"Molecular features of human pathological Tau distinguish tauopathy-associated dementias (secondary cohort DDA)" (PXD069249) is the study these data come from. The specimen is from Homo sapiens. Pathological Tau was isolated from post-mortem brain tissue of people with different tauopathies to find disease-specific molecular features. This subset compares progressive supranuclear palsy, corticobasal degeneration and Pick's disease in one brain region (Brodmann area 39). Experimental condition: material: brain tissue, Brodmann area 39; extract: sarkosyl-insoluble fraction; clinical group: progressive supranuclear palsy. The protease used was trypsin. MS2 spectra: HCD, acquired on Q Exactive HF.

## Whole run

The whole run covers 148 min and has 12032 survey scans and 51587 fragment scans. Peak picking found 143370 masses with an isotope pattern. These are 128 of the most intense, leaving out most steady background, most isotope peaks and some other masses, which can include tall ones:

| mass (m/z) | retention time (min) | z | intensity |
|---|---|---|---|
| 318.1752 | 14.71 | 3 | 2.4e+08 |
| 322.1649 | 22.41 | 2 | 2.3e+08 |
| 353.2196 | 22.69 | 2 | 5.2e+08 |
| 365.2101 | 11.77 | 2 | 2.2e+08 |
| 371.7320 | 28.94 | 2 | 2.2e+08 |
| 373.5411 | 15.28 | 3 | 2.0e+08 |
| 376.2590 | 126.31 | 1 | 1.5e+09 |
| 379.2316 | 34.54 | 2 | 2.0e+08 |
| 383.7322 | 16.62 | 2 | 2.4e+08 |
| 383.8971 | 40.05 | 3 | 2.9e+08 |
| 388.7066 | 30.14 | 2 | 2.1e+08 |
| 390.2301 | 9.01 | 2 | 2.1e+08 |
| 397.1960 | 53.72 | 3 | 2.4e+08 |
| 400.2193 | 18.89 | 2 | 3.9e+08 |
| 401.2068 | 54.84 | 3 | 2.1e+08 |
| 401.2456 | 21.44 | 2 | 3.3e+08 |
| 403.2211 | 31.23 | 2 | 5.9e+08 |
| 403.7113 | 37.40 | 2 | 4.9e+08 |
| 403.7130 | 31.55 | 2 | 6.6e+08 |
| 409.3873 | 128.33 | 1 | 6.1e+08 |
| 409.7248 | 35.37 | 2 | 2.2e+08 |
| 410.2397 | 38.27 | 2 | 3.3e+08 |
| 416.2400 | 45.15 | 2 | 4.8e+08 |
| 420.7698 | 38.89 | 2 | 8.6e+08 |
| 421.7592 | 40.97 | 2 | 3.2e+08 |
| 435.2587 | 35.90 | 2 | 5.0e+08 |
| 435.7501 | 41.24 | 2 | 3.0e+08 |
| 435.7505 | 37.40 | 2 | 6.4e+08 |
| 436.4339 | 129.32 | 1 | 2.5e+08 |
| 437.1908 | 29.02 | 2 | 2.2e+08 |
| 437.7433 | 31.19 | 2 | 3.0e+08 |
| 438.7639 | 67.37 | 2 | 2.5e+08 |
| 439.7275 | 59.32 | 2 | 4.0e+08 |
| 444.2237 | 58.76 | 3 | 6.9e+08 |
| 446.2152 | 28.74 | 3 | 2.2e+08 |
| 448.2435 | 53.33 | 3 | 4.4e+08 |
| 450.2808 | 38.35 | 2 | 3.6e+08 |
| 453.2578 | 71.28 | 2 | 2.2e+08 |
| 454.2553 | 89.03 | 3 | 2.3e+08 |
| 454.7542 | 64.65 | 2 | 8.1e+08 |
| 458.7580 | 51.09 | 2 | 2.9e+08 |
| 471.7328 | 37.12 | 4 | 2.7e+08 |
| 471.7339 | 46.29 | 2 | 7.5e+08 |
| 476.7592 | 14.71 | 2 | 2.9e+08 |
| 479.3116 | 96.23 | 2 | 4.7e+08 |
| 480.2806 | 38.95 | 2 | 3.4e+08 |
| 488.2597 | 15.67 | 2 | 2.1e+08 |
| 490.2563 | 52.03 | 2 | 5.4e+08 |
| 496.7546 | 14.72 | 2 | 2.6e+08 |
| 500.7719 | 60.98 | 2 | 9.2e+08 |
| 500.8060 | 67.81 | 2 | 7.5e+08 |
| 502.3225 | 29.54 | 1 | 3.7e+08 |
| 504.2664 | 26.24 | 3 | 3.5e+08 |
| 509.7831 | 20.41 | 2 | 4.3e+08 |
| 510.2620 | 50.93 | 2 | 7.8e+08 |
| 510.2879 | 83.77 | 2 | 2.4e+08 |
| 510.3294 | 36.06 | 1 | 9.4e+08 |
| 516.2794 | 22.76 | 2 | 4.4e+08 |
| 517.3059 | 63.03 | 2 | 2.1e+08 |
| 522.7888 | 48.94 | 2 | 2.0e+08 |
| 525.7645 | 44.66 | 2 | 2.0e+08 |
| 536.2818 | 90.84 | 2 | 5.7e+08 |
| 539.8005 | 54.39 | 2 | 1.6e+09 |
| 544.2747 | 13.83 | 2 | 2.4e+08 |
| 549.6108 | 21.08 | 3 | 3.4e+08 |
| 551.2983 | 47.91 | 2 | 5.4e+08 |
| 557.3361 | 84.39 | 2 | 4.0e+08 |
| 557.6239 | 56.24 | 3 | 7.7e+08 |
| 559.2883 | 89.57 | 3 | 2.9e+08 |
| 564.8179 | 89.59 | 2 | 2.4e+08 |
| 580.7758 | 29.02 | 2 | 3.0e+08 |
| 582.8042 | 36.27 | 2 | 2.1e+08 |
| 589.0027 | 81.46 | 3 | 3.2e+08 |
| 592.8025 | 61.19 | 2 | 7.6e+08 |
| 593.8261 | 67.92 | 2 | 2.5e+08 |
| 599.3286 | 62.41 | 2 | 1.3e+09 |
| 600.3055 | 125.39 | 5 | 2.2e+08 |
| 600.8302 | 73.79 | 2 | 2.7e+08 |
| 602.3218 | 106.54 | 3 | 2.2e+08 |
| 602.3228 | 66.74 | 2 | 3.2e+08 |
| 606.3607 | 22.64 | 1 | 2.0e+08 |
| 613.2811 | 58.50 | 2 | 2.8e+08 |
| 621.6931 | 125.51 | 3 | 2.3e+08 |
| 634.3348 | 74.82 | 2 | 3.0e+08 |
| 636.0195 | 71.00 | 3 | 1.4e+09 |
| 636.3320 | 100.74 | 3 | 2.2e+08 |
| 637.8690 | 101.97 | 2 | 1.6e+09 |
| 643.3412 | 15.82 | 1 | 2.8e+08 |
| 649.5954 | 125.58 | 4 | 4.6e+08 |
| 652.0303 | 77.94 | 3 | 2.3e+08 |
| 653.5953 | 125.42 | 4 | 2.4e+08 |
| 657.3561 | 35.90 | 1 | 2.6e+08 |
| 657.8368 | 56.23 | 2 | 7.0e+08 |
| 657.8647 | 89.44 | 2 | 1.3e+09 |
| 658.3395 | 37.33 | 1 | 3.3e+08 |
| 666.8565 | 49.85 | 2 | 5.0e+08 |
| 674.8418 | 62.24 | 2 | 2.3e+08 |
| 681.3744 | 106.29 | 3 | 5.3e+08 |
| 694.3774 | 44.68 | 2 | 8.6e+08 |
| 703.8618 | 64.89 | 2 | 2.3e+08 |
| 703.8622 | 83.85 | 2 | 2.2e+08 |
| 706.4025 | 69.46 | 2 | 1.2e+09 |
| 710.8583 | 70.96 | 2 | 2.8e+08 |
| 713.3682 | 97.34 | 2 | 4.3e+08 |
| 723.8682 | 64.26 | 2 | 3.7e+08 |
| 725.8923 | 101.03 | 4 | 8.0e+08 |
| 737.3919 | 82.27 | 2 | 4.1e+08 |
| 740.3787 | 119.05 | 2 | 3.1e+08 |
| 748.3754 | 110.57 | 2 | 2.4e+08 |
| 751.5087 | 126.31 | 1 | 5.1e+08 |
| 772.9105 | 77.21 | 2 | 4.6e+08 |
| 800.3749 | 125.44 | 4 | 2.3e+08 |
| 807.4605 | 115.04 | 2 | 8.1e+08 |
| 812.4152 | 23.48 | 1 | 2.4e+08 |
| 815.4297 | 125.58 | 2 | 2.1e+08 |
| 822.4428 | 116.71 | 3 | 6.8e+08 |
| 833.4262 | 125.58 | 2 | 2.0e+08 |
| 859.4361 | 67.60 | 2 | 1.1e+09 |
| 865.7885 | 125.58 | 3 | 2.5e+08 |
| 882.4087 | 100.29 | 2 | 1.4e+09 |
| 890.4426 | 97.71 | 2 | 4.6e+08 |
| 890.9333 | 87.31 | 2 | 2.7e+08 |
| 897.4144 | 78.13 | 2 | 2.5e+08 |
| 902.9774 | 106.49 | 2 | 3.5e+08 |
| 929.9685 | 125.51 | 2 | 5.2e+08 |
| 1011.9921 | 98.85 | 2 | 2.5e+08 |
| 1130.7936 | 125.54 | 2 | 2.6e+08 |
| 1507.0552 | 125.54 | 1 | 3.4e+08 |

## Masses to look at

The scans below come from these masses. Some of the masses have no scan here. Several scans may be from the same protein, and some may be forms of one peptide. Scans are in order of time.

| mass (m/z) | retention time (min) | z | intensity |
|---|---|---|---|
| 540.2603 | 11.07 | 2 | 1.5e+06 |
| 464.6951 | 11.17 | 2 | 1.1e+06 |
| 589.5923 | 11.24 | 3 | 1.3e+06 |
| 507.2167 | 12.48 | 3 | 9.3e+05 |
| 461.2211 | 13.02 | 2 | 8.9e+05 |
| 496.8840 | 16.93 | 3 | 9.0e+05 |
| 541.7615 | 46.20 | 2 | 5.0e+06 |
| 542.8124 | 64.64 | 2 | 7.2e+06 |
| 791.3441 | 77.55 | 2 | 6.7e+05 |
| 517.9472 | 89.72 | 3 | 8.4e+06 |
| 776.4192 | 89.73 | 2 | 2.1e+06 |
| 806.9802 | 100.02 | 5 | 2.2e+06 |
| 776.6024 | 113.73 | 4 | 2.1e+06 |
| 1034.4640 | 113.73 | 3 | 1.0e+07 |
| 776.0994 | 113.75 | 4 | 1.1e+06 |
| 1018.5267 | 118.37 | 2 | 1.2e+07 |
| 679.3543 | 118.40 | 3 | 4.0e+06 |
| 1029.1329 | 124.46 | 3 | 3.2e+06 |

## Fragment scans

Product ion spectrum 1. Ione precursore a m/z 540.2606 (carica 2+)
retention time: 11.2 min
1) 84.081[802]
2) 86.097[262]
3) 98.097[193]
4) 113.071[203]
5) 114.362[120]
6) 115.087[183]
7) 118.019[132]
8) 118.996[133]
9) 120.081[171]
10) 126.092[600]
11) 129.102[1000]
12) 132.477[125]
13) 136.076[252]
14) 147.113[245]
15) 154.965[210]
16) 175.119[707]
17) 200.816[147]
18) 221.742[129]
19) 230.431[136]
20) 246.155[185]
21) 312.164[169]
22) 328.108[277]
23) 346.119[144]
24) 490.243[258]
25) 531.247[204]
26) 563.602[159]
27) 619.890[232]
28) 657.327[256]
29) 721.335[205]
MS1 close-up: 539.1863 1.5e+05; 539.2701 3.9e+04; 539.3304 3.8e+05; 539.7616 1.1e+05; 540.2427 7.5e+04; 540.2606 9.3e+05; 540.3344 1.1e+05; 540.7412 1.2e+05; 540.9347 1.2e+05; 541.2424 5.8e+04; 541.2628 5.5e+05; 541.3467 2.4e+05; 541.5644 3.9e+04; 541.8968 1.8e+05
ID: no reliable match

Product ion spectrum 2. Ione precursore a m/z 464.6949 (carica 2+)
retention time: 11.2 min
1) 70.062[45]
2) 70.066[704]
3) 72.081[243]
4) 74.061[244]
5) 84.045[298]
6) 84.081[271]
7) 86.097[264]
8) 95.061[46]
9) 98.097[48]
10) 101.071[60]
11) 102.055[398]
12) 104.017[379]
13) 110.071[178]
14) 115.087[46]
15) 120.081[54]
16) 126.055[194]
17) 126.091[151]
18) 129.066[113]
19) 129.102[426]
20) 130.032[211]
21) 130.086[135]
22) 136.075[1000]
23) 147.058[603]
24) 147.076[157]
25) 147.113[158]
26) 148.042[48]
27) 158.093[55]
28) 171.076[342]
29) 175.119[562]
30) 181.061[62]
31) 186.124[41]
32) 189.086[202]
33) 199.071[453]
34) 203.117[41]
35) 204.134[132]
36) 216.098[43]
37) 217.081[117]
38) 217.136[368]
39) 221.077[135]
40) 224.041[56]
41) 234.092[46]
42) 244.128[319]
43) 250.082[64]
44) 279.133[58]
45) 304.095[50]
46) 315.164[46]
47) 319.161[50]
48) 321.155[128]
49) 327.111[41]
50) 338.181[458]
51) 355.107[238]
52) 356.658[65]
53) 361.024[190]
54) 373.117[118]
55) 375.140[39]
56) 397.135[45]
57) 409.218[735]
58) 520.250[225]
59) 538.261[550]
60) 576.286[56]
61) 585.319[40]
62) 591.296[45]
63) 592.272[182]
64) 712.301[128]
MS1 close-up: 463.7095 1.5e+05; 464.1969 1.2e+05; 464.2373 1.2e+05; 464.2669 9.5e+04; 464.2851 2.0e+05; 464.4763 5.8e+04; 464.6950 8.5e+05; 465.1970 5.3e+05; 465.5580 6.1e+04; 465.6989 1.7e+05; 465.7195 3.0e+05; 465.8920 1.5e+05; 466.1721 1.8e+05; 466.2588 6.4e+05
ID: ESC[Propionamide]EAYR
Estimated probability: 99%
Source protein: Contactin-associated protein 1 (CNTNAP1, P78357)
Assigned peaks: 84.045: imm E-H2O | 102.055: a1 | 136.075: imm Y | 158.093: y1-NH3 | 175.119: y1 | 189.086: a2 | 199.071: b2-H2O | 217.081: b2 | 321.155: y2-NH3 | 338.181: y2 | 356.658: y5²⁺ | 373.117: b3-H2O | 409.218: y3 | 520.250: y4-H2O | 538.261: y4 | 712.301: y5

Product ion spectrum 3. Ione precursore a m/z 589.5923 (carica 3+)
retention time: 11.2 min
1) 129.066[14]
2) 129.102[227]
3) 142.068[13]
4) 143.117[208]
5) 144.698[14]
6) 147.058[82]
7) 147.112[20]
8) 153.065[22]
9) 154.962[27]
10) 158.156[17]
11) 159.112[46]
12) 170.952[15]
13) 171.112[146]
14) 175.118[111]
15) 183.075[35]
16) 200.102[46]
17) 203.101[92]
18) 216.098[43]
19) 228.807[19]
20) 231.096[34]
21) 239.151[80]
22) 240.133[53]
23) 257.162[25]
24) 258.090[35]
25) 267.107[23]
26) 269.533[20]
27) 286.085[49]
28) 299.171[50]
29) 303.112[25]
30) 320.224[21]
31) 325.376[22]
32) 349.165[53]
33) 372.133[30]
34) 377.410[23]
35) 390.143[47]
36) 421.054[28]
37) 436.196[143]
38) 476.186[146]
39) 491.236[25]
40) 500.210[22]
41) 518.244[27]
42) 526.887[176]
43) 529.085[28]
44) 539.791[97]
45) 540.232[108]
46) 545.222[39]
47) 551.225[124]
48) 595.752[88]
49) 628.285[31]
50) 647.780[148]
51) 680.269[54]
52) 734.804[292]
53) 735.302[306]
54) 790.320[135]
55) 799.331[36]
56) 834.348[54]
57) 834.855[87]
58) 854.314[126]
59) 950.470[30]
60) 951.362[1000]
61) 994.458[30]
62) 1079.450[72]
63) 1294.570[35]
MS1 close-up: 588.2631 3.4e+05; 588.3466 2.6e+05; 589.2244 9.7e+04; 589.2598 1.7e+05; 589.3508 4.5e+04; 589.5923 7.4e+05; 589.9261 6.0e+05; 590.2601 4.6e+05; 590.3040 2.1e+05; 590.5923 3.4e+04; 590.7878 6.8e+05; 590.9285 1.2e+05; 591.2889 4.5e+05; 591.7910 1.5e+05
ID: VAQC[Propionamide]SQKPC[Propionamide]EDSC[Propionamide]R
Estimated probability: 99%
Source protein: von Willebrand factor (VWF, P04275)
Assigned peaks: 143.117: a2 | 171.112: b2 | 175.118: y1 | 200.102: internal-AQ | 216.098: internal-SQ | 257.162: internal-QK | 267.107: y4-H2O²⁺ | 299.171: b3 | 303.112: internal-QC[Propionamide] | 349.165: y2 | 372.133: internal-QC[Propionamide]S-H2O | 390.143: internal-QC[Propionamide]S | 436.196: y3 | 476.186: y7²⁺ | 540.232: y8²⁺ | 551.225: y4 | 595.752: y9-NH3²⁺ | 647.780: y10²⁺ | 680.269: y5 | 734.804: y11²⁺ | 735.302: y11²⁺ 13C | 790.320: y12-NH3²⁺ | 834.348: y13²⁺ | 834.855: y13²⁺ 13C | 854.314: y6 | 951.362: y7 | 1079.450: y8 | 1294.570: y10

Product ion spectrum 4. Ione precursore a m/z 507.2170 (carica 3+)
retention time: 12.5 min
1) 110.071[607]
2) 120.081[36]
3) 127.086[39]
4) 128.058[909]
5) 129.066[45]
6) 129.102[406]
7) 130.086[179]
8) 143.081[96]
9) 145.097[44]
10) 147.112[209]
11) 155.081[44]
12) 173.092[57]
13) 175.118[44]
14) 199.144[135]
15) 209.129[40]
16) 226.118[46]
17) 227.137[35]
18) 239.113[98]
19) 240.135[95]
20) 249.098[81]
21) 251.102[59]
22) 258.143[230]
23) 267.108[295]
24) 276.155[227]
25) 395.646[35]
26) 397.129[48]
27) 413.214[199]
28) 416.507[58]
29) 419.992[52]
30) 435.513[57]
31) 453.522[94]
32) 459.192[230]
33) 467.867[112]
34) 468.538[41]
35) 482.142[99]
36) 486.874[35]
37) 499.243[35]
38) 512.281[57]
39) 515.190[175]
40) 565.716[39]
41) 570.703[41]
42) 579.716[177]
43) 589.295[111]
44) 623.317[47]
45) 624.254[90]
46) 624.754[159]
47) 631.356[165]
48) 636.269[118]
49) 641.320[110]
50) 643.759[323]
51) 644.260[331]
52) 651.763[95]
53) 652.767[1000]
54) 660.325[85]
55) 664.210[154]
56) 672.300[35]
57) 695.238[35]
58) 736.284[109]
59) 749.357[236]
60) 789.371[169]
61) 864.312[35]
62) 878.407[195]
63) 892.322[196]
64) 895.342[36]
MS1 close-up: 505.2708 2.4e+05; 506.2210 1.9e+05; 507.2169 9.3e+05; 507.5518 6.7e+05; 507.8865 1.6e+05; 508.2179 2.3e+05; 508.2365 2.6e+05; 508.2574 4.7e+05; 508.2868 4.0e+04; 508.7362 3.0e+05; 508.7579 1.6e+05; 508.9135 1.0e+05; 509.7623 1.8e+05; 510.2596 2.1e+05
ID: unidentified

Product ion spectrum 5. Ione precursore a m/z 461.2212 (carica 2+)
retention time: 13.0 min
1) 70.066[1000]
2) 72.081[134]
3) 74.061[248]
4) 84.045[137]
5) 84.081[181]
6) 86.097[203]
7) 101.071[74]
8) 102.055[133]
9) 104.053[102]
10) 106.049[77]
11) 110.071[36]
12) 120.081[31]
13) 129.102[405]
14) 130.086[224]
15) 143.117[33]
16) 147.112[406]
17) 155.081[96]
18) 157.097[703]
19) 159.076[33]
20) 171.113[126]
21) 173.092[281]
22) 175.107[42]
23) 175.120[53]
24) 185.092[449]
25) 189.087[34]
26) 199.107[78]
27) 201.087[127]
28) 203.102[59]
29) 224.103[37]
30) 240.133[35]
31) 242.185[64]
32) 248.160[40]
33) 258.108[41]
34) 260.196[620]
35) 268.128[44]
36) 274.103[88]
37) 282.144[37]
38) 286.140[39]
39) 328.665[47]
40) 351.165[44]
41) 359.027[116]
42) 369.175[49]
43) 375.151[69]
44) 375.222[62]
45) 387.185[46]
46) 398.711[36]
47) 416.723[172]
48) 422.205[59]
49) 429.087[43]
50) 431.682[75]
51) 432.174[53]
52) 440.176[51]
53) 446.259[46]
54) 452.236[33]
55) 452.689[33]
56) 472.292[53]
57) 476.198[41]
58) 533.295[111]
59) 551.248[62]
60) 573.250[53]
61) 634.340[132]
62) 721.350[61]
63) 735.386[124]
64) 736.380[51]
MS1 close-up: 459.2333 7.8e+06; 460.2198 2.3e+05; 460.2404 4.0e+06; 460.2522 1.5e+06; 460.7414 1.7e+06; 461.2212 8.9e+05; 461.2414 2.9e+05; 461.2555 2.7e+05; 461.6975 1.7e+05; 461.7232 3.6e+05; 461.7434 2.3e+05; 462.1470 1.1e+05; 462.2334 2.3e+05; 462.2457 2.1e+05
ID: AEGLEC[Propionamide]TK
Estimated probability: 99%
Source protein: von Willebrand factor (VWF, P04275)
Assigned peaks: 74.061: imm T | 84.045: imm E-H2O | 84.081: imm K-NH3 | 86.097: imm L/I | 102.055: imm E | 129.102: y1-H2O | 130.086: y1-NH3 | 147.112: y1 | 173.092: a2 | 201.087: b2 | 248.160: y2 | 258.108: b3 | 422.205: y3 | 551.248: y4 | 721.350: y6

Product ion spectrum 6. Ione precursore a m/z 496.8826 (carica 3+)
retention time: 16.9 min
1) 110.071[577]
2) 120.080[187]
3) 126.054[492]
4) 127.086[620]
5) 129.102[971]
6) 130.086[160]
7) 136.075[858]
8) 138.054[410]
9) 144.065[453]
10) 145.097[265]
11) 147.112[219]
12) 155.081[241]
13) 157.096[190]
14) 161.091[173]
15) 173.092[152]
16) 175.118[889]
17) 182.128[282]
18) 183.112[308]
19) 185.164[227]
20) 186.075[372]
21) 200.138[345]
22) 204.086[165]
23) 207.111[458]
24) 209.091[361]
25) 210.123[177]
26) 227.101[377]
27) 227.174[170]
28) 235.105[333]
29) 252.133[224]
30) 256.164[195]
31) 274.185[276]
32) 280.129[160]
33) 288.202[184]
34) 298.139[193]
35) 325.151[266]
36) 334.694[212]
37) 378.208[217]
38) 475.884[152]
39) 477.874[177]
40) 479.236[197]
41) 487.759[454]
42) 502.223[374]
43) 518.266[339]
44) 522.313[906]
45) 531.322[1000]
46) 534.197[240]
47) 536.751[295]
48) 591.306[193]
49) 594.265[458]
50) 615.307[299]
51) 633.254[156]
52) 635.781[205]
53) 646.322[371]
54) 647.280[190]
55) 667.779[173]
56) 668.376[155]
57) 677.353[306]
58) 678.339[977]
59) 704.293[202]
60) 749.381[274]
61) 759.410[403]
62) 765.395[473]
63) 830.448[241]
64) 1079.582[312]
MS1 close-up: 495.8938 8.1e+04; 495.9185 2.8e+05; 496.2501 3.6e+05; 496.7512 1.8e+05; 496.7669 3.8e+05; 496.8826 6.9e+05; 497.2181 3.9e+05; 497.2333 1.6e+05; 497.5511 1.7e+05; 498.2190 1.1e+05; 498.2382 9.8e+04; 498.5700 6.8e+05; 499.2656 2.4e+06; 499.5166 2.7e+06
ID: GPM[Oxidation]DSDDSHGSVLR
Estimated probability: 99%
Source protein: ATP-dependent (S)-NAD(P)H-hydrate dehydratase (NAXD, Q8IW45)
Assigned peaks: 110.071: imm H | 127.086: a2 | 155.081: b2 | 175.118: y1 | 288.202: y2 | 334.694: y6²⁺ | 378.208: y7²⁺ | 477.874: y13³⁺ | 531.322: y5 | 536.751: y10²⁺ | 594.265: y11²⁺ | 635.781: y12-CH4SO²⁺ | 667.779: y12²⁺ | 668.376: y6

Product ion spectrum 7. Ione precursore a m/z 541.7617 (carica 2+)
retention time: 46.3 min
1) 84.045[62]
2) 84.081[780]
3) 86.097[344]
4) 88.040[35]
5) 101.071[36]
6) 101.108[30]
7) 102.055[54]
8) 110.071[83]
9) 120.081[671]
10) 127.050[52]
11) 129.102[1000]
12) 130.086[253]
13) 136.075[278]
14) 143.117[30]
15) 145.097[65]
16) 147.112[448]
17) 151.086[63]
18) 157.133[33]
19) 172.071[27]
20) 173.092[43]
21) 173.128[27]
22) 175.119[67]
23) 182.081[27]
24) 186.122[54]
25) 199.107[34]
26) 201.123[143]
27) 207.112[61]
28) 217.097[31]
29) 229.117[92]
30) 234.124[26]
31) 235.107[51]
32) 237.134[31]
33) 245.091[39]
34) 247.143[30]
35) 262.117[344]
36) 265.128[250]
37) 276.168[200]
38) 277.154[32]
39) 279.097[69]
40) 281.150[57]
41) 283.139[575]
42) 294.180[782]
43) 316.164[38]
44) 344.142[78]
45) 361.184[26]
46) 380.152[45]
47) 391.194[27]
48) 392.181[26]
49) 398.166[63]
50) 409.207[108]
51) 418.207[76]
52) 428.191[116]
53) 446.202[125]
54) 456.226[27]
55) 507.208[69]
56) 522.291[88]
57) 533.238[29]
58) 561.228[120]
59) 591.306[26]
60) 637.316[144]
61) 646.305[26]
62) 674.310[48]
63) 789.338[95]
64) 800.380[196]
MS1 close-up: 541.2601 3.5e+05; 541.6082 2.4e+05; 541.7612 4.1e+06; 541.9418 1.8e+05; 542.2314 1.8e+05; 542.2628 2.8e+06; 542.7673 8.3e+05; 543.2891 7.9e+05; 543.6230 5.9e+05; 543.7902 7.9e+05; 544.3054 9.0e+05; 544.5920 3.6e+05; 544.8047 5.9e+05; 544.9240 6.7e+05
ID: N[Ammonia-loss]GKYDLDFK
Estimated probability: 70%
Source protein: Beta-enolase (ENO3, P13929), if the peptide is right
Assigned peaks: 84.081: imm K-NH3 | 86.097: imm L/I | 88.040: imm D | 101.108: imm K | 120.081: imm F | 127.050: a2 | 129.102: y1-H2O | 130.086: y1-NH3 | 136.075: imm Y | 147.112: y1 | 186.122: internal-GK | 201.123: internal-DL-CO | 229.117: internal-DL | 265.128: b3-H2O | 276.168: y2-H2O | 277.154: y2-NH3 | 279.097: internal-YD | 283.139: b3 | 294.180: y2 | 344.142: internal-DLD | 391.194: y3-H2O | 392.181: y3-NH3 | 409.207: y3 | 418.207: a4 | 428.191: b4-H2O | 446.202: b4 | 456.226: y7-NH3²⁺ | 507.208: internal-YDLD | 522.291: y4 | 561.228: b5 | 637.316: y5 | 674.310: b6 | 789.338: b7 | 800.380: y6

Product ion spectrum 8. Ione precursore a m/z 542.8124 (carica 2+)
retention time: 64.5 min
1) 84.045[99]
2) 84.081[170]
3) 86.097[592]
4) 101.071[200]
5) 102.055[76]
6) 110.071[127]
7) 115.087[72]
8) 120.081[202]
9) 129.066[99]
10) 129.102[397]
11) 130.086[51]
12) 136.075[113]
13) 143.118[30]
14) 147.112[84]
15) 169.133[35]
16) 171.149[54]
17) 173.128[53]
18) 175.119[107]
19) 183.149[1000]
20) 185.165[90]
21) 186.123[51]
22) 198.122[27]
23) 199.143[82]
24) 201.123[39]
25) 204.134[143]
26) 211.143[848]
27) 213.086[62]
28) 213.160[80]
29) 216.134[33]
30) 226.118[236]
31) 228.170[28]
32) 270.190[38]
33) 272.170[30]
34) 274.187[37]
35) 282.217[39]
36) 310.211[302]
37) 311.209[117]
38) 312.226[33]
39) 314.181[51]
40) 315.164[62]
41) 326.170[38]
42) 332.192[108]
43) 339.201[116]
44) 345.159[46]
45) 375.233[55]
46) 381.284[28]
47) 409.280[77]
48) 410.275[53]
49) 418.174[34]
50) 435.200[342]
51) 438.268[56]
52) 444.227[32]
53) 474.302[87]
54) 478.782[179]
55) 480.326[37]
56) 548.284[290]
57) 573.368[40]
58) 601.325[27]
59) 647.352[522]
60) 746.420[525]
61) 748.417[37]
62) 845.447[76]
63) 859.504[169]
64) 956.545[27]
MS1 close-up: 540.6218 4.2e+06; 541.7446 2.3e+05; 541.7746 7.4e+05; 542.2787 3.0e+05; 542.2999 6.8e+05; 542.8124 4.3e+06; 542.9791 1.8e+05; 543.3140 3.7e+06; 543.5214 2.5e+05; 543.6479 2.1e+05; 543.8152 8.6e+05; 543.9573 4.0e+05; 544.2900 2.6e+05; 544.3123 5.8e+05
ID: QVLPVC[Propionamide]NLK
Estimated probability: 95%
Source protein: Protein monoglycylase TTLL8 (TTLL8, A6PVC2)
Assigned peaks: 84.045: imm Q-NH3 | 84.081: imm K-NH3 | 86.097: imm L/I | 101.071: a1 | 129.102: y1-H2O | 130.086: y1-NH3 | 147.112: y1 | 310.211: internal-VLP | 409.280: internal-VLPV | 410.275: a4 | 438.268: b4 | 478.782: y8²⁺ | 548.284: y4 | 647.352: y5

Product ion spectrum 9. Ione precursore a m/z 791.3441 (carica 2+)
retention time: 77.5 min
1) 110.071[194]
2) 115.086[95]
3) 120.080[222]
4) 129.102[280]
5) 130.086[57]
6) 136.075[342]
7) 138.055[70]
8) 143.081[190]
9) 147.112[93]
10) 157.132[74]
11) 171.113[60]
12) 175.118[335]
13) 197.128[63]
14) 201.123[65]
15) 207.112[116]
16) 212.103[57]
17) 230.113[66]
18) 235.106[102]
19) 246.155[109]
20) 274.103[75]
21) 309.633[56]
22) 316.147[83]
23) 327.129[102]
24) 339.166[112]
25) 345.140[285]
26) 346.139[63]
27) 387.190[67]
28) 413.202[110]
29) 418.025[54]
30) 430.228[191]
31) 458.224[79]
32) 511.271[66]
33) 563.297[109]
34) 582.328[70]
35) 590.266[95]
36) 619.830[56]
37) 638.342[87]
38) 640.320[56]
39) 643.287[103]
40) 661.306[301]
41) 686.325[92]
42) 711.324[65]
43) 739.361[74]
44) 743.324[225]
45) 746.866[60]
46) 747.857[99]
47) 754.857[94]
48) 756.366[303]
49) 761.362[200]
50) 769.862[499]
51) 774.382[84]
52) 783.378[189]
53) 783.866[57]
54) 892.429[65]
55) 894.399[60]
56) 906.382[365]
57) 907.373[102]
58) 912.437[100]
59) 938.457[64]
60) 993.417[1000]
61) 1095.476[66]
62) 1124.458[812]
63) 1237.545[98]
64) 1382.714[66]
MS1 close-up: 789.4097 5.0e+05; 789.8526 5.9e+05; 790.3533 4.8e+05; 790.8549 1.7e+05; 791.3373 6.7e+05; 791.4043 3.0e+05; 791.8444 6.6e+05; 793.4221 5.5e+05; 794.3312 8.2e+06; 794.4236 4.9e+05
ID: AASDLMSYCEQHAR
Estimated probability: 99%
Source protein: Guanine nucleotide-binding protein G(I)/G(S)/G(O) subunit gamma-7 (GNG7, O60262)
Assigned peaks: 110.071: imm H | 115.086: a2 | 136.075: imm Y | 143.081: b2 | 175.118: y1 | 212.103: b3-H2O | 230.113: b3 | 246.155: y2 | 274.103: internal-ASD | 316.147: internal-SDL | 327.129: b4-H2O | 345.140: b4 | 430.228: a5 | 458.224: b5 | 511.271: y4 | 640.320: y5 | 743.324: y6 | 906.382: y7 | 993.417: y8 | 1124.458: y9 | 1237.545: y10

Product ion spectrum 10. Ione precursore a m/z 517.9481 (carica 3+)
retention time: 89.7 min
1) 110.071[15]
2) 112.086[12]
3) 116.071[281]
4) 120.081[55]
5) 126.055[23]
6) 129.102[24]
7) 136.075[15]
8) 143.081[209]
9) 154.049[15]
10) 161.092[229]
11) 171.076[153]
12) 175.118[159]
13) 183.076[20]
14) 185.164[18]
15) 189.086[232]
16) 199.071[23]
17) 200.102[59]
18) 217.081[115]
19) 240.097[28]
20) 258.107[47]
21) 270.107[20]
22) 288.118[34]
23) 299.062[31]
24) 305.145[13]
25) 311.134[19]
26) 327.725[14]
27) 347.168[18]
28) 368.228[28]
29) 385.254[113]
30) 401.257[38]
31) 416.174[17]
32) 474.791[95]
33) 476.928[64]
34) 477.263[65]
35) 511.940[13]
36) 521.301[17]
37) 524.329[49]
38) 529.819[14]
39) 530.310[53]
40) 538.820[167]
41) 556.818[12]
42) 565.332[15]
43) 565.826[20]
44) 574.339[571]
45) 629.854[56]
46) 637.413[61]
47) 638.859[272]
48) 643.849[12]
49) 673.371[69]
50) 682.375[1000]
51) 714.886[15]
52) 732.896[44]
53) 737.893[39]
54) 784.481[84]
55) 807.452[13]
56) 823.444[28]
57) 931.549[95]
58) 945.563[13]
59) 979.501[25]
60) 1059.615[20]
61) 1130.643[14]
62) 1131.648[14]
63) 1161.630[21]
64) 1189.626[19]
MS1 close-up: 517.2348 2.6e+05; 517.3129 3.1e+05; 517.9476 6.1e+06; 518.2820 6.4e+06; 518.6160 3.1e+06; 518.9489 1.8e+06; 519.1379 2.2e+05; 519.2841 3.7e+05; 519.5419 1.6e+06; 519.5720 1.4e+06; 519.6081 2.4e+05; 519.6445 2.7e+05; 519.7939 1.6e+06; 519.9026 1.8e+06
ID: STSEAQFFLRPLR
Estimated probability: 99%
Source protein: Contactin-associated protein 1 (CNTNAP1, P78357)
Assigned peaks: 112.086: imm R-NH3 | 120.081: imm F | 161.092: a2 | 171.076: b2-H2O | 175.118: y1 | 189.086: b2 | 199.071: internal-SE-H2O | 200.102: internal-AQ | 217.081: internal-SE | 258.107: b3-H2O | 270.107: internal-SEA-H2O | 288.118: internal-SEA | 327.725: y5²⁺ | 347.168: internal-AQF | 368.228: y3-NH3 | 385.254: y3 | 401.257: y6²⁺ | 416.174: internal-SEAQ | 474.791: y7²⁺ | 511.940: precursor-H2O³⁺ | 524.329: y4-NH3 | 530.310: y8-NH3²⁺ | 538.820: y8²⁺ | 565.826: y9-NH3²⁺ | 574.339: y9²⁺ | 629.854: y10-H2O²⁺ | 637.413: y5-NH3 | 638.859: y10²⁺ | 673.371: y11-H2O²⁺ | 682.375: y11²⁺ | 732.896: y12²⁺ | 784.481: y6-NH3 | 931.549: y7-NH3 | 1059.615: y8-NH3 | 1130.643: y9-NH3 | 1131.648: y9-NH3 13C

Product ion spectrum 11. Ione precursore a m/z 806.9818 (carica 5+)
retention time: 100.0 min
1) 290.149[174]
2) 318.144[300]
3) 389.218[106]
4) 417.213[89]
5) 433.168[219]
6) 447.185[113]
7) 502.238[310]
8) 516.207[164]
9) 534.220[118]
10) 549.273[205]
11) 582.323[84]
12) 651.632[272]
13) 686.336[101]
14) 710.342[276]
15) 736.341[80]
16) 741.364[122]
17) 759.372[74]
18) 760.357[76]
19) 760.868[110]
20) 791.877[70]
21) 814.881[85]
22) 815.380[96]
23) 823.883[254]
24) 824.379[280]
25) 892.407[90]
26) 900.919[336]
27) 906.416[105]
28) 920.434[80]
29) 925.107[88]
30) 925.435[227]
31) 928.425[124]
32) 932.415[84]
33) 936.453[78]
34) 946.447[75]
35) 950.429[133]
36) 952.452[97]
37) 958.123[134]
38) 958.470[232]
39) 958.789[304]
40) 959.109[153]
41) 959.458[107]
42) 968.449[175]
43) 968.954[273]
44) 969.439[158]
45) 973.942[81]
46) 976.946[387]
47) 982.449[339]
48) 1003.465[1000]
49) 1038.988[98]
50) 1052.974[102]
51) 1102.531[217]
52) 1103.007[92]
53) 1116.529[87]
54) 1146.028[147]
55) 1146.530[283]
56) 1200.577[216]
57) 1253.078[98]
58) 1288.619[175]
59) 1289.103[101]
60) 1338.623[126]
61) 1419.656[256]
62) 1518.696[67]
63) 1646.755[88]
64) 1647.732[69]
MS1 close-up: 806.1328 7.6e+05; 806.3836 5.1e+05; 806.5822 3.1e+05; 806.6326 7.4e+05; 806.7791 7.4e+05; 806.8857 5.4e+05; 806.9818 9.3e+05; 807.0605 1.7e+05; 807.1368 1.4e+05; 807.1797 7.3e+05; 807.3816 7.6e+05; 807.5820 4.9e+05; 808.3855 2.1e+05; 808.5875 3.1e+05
ID: EFSHM[Oxidation]LSRPVPGYEPGYIPGYDTPGYVPGYHGPGYR as its M+2 isotope
Estimated probability: 75%
Next best: EFSHMLSRP[Oxidation]VPGYEPGYIPGYDTPGYVPGYHGPGYR as its M+2 isotope (prob. 5%); EFSHMLSRPVP[Oxidation]GYEPGYIPGYDTPGYVPGYHGPGYR as its M+2 isotope (prob. 5%)
Source protein: Contactin-associated protein 1 (CNTNAP1, P78357)
Assigned peaks, taking the likeliest candidate: 318.144: internal-PGY | 417.213: internal-VPGY | 433.168: internal-PGYD | 447.185: internal-PGYE | 502.238: y9²⁺ | 534.220: internal-PGYDT | 549.273: y5 | 651.632: y18³⁺ | 686.336: y6 | 710.342: y13²⁺ | 759.372: b13²⁺ | 760.868: y14²⁺ | 814.881: b14-H2O²⁺ | 815.380: b14-NH3²⁺ | 823.883: b14²⁺ | 824.379: b14²⁺ 13C | 892.407: y24³⁺ | 900.919: b16²⁺ | 906.416: y8 | 928.425: y17²⁺ | 973.942: b17-NH3²⁺ | 976.946: y18²⁺ | 982.449: b17²⁺ | 1003.465: y9 | 1038.988: b18²⁺ | 1102.531: y10 | 1200.577: b10 | 1419.656: y13 | 1646.755: b14

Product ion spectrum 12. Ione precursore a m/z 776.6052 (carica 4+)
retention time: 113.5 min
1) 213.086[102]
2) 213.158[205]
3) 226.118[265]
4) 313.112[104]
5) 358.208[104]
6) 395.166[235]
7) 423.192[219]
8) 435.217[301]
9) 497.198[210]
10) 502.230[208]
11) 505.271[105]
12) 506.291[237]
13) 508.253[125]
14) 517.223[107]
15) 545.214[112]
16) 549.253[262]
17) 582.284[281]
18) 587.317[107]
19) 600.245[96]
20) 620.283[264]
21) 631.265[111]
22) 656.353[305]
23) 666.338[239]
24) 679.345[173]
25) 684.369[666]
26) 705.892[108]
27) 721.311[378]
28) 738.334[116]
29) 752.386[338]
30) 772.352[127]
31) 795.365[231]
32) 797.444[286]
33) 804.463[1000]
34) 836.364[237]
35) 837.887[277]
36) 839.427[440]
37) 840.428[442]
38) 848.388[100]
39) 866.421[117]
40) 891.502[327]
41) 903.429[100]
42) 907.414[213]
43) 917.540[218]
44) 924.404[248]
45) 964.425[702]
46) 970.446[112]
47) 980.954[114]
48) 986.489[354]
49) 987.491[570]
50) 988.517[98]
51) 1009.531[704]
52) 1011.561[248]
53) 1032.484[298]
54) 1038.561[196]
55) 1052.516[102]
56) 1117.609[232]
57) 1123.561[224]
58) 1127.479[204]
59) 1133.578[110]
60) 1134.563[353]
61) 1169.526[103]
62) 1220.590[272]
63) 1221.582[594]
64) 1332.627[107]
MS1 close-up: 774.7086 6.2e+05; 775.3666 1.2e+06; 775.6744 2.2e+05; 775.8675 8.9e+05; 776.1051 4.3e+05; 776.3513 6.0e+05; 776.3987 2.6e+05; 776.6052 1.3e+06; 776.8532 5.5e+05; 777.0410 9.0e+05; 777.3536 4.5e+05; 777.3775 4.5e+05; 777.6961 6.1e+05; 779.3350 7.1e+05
ID: STSGPGMPM[Oxidation]NWPQFEEWNPDLPHTTTK as its M+2 isotope
Estimated probability: 30%
Next best: STSGP[Oxidation]GMPMNWPQFEEWNPDLPHTTTK as its M+2 isotope (prob. 5%); STSGPGMPMNWPQFEEW[Oxidation]NPDLPHTTTK as its M+2 isotope (prob. 5%); STSGPGMPMNW[Oxidation]PQFEEWNPDLPHTTTK as its M+2 isotope (prob. 5%)
Source protein: Protein kinase C and casein kinase substrate in neurons protein 1 (PACSIN1, Q9BY11), if the peptide is right
Assigned peaks, taking the likeliest candidate: 505.271: y9²⁺ | 587.317: y5 | 600.245: b7-H2O | 684.369: y6 | 797.444: y7 | 970.446: y16²⁺ | 1009.531: y9 | 1123.561: y10

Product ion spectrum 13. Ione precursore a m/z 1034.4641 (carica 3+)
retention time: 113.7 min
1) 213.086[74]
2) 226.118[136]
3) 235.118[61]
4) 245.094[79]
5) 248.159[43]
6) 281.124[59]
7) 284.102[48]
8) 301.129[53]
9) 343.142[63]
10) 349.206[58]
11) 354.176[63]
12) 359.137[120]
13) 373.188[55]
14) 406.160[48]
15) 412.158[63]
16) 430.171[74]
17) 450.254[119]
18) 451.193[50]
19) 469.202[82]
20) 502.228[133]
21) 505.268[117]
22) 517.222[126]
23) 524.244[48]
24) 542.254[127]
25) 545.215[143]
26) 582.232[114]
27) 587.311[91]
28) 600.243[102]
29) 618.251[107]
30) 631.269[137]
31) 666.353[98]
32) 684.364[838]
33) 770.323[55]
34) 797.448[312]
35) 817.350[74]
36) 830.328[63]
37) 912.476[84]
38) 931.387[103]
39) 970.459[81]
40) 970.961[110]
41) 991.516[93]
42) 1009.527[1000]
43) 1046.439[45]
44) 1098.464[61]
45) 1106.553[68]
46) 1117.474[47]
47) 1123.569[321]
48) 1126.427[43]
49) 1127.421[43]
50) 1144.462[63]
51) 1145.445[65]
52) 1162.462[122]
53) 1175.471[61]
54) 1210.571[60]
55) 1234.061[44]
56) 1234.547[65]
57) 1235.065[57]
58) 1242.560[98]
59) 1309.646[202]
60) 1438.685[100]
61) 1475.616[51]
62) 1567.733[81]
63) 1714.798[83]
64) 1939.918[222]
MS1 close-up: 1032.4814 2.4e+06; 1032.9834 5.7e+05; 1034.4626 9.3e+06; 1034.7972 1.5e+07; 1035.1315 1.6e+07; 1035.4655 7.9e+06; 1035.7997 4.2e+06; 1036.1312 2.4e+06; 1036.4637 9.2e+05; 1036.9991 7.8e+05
ID: STSGPGMPM[Oxidation]NWPQFEEWNPDLPHTTTK
Estimated probability: 98%
Source protein: Protein kinase C and casein kinase substrate in neurons protein 1 (PACSIN1, Q9BY11)
Assigned peaks: 213.086: internal-PD | 226.118: internal-PQ | 235.118: internal-PH | 245.094: internal-PM[Oxidation] | 248.159: y2 | 301.129: internal-NW | 343.142: internal-GPGM | 349.206: y3 | 359.137: internal-PM[Oxidation]N | 373.188: internal-PQF | 406.160: internal-FEE | 412.158: internal-EWN-H2O | 430.171: internal-EWN | 450.254: y4 | 469.202: b6-H2O | 502.228: internal-PQFE | 505.268: y9²⁺ | 545.215: internal-PM[Oxidation]NW | 587.311: y5 | 600.243: b7-H2O | 618.251: b7 | 631.269: internal-PQFEE | 666.353: y6-H2O | 684.364: y6 | 770.323: internal-PM[Oxidation]NWPQ | 797.448: y7 | 817.350: internal-PQFEEW | 912.476: y8 | 970.459: y16²⁺ | 970.961: y16²⁺ 13C | 991.516: y9-H2O | 1009.527: y9 | 1098.464: b11-CH4SO | 1123.569: y10 | 1162.462: b11 | 1210.571: y20-CH4SO²⁺ | 1242.560: y20²⁺ | 1309.646: y11 | 1438.685: y12 | 1567.733: y13 | 1714.798: y14 | 1939.918: y16

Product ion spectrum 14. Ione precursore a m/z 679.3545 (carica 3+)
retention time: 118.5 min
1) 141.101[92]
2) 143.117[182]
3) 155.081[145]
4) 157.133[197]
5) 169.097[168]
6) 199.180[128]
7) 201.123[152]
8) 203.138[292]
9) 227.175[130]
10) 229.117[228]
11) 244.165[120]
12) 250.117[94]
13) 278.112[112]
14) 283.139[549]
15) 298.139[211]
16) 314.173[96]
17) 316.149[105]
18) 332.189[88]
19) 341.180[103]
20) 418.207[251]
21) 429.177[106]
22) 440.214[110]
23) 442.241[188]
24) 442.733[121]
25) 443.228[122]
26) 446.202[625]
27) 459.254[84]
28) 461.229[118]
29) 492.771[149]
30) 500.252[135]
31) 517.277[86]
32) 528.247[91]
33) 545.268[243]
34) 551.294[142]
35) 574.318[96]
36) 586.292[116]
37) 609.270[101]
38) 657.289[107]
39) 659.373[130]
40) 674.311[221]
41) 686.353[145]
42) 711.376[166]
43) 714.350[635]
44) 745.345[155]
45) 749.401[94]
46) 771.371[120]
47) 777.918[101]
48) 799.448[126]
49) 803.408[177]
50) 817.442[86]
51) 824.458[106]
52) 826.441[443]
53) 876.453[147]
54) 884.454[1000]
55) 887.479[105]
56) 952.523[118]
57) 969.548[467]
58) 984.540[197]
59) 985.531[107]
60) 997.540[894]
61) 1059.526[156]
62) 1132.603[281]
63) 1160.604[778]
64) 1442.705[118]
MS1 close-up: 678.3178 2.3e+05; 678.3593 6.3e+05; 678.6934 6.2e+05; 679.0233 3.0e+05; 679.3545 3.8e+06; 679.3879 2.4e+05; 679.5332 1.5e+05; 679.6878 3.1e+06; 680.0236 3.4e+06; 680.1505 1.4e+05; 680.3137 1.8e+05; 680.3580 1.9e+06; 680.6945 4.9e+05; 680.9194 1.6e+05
ID: GRLDSGQLGLYPANYVEAI
Estimated probability: 90%
Source protein: Protein kinase C and casein kinase substrate in neurons protein 1 (PACSIN1, Q9BY11)
Assigned peaks: 203.138: y2 | 283.139: internal-PAN | 298.139: internal-LDS-H2O | 314.173: y3-H2O | 316.149: internal-LDS | 442.241: b4 | 442.733: b9²⁺ | 446.202: internal-YPAN | 545.268: internal-PANYV | 586.292: b6 | 674.311: internal-PANYVE | 686.353: a7 | 714.350: b7 | 803.408: b15²⁺ | 876.453: y8 | 884.454: b9 | 969.548: a10 | 997.540: b10 | 1132.603: a11 | 1160.604: b11

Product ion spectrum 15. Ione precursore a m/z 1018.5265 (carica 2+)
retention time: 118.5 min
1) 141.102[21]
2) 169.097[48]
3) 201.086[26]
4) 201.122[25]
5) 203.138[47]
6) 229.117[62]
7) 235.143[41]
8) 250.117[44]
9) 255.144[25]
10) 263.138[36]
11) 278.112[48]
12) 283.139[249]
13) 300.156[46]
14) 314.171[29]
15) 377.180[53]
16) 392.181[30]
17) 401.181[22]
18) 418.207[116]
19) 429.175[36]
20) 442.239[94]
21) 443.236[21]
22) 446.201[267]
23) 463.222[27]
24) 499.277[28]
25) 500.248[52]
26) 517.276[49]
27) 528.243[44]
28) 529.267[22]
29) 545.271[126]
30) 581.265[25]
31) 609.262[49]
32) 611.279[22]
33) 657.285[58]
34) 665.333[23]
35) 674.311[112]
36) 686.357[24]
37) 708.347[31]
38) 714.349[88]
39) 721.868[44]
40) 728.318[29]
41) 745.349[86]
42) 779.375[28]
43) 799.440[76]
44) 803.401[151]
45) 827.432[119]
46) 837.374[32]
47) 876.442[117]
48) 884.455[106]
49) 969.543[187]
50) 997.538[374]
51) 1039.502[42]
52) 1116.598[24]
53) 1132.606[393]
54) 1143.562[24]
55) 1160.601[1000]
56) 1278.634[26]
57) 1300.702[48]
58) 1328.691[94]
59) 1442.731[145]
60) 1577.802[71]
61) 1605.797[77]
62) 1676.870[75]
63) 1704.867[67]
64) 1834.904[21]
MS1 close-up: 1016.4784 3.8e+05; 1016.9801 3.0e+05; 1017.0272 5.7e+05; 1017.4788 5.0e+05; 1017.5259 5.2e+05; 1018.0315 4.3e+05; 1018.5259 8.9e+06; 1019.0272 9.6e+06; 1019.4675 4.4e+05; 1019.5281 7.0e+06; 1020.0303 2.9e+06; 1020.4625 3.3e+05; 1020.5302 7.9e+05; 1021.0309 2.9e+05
The same neutral mass as scan 14, at another charge and at about the same time. Recurring here: scan 14's b4, b7, b9, b10, b11, b15²⁺, y2 and y8.
ID: GRLDSGQLGLYPANYVEAI
Estimated probability: 99%
Source protein: Protein kinase C and casein kinase substrate in neurons protein 1 (PACSIN1, Q9BY11)
Assigned peaks: 141.102: internal-PA-CO | 169.097: internal-PA | 201.086: internal-EA | 201.122: internal-LD-CO | 203.138: y2 | 229.117: internal-LD | 235.143: internal-YV-CO | 250.117: internal-NY-CO | 263.138: internal-YV | 278.112: internal-NY | 283.139: internal-PAN | 300.156: internal-VEA | 314.171: y3-H2O | 377.180: internal-NYV | 392.181: internal-YVE | 442.239: b4 | 446.201: internal-YPAN | 499.277: b10²⁺ | 529.267: b5 | 545.271: internal-PANYV | 674.311: internal-PANYVE | 686.357: a7 | 708.347: y6 | 714.349: b7 | 721.868: b14²⁺ | 799.440: a8 | 803.401: b15²⁺ | 827.432: b8 | 876.442: y8 | 884.455: b9 | 969.543: a10 | 997.538: b10 | 1039.502: y9 | 1132.606: a11 | 1160.601: b11 | 1300.702: a13 | 1328.691: b13 | 1442.731: b14 | 1577.802: a15 | 1605.797: b15 | 1676.870: a16 | 1704.867: b16

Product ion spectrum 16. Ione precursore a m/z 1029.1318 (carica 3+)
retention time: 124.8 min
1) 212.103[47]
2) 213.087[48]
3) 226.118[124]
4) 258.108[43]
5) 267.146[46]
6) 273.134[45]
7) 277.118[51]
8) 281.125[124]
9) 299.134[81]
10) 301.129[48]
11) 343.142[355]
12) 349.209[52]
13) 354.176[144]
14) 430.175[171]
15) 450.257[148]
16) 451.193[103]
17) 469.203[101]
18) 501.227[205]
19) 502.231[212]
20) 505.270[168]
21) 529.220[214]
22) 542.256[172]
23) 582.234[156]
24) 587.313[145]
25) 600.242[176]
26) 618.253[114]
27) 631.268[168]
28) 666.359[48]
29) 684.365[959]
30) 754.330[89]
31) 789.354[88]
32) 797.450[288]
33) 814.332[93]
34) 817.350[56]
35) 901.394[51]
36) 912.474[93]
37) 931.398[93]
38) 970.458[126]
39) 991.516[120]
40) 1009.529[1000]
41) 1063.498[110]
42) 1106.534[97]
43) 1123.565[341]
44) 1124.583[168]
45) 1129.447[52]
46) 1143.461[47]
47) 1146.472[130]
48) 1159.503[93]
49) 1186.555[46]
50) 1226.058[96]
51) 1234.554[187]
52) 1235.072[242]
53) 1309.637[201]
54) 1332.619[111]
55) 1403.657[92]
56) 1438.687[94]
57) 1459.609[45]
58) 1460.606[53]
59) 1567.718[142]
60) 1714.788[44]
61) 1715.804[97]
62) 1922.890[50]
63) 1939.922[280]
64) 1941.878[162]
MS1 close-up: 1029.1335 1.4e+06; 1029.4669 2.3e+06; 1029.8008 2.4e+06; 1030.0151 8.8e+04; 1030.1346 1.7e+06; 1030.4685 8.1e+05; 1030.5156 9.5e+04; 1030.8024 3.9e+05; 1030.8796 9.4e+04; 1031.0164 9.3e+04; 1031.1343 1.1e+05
Against scan 13, this peptide measures about 16.00 Da lighter. Recurring here: that scan's y9²⁺, y10, y11, y12, y13, y14, y16 and y16²⁺. Shifted by that mass, divided by the ion's charge: scan 13's b11 to 1146.472, y20²⁺ to 1234.554.
ID: STSGPGMPMNWPQFEEWNPDLPHTTTK
Estimated probability: 99%
Source protein: Protein kinase C and casein kinase substrate in neurons protein 1 (PACSIN1, Q9BY11)
Assigned peaks: 212.103: internal-NP | 213.087: internal-PD | 226.118: internal-PQ | 258.108: b3-H2O | 273.134: internal-NW-CO | 277.118: internal-FE | 299.134: internal-SGPG | 301.129: internal-NW | 343.142: internal-PMN | 349.209: y3 | 450.257: y4 | 469.203: b6-H2O | 502.231: internal-PQFE | 505.270: y9²⁺ | 529.220: internal-PMNW | 587.313: y5 | 600.242: b7-H2O | 618.253: b7 | 631.268: internal-PQFEE | 666.359: y6-H2O | 684.365: y6 | 754.330: internal-PMNWPQ | 797.450: y7 | 817.350: internal-PQFEEW | 912.474: y8 | 970.458: y16²⁺ | 991.516: y9-H2O | 1009.529: y9 | 1063.498: y17²⁺ | 1106.534: y10-NH3 | 1123.565: y10 | 1129.447: b11-NH3 | 1146.472: b11 | 1226.058: y20-NH3²⁺ | 1234.554: y20²⁺ | 1309.637: y11 | 1438.687: y12 | 1567.718: y13 | 1714.788: y14 | 1922.890: y16-NH3 | 1939.922: y16

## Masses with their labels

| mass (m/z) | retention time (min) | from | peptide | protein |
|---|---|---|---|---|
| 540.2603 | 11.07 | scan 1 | unknown | - |
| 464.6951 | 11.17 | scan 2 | ESC[Propionamide]EAYR | CNTNAP1 |
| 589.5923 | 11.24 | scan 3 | VAQC[Propionamide]SQKPC[Propionamide]EDSC[Propionamide]R | VWF |
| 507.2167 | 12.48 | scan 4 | unknown | - |
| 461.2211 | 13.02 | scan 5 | AEGLEC[Propionamide]TK | VWF |
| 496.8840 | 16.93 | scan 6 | GPM[Oxidation]DSDDSHGSVLR | NAXD |
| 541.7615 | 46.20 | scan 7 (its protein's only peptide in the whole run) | N[Ammonia-loss]GKYDLDFK (uncertain) | ENO3, if the peptide is right (rests on one peptide) |
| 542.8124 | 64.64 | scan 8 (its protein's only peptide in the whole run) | QVLPVC[Propionamide]NLK | TTLL8 (rests on one peptide) |
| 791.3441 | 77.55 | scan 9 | AASDLMSYCEQHAR | GNG7 |
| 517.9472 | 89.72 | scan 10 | STSEAQFFLRPLR | CNTNAP1 |
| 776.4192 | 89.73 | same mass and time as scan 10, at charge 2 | STSEAQFFLRPLR | CNTNAP1 |
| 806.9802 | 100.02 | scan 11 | EFSHM[Oxidation]LSRPVPGYEPGYIPGYDTPGYVPGYHGPGYR as its M+2 isotope (site uncertain) | CNTNAP1 |
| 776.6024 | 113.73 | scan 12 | STSGPGMPM[Oxidation]NWPQFEEWNPDLPHTTTK as its M+2 isotope (only a guess) | PACSIN1, if the peptide is right |
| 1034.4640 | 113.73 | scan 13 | STSGPGMPM[Oxidation]NWPQFEEWNPDLPHTTTK | PACSIN1 |
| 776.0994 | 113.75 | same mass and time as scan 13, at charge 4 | STSGPGMPM[Oxidation]NWPQFEEWNPDLPHTTTK | PACSIN1 |
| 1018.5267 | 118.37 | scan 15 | GRLDSGQLGLYPANYVEAI | PACSIN1 |
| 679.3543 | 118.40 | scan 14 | GRLDSGQLGLYPANYVEAI | PACSIN1 |
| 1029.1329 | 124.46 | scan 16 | STSGPGMPMNWPQFEEWNPDLPHTTTK | PACSIN1 |

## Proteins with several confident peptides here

- Scans 2, 10 and 11: 3 peptides of Contactin-associated protein 1 (CNTNAP1, P78357). These scans cover residues 583-589, 765-777 and 1023-1058 of its 1384 residues.
- Scans 3 and 5: 2 peptides of von Willebrand factor (VWF, P04275). These scans cover residues 783-790 and 2465-2478 of its 2813 residues.
- Scans 13, 14, 15 and 16: 2 peptides of Protein kinase C and casein kinase substrate in neurons protein 1 (PACSIN1, Q9BY11). These scans cover residues 289-315 and 426-444 of its 444 residues. Scan 12 may belong here too.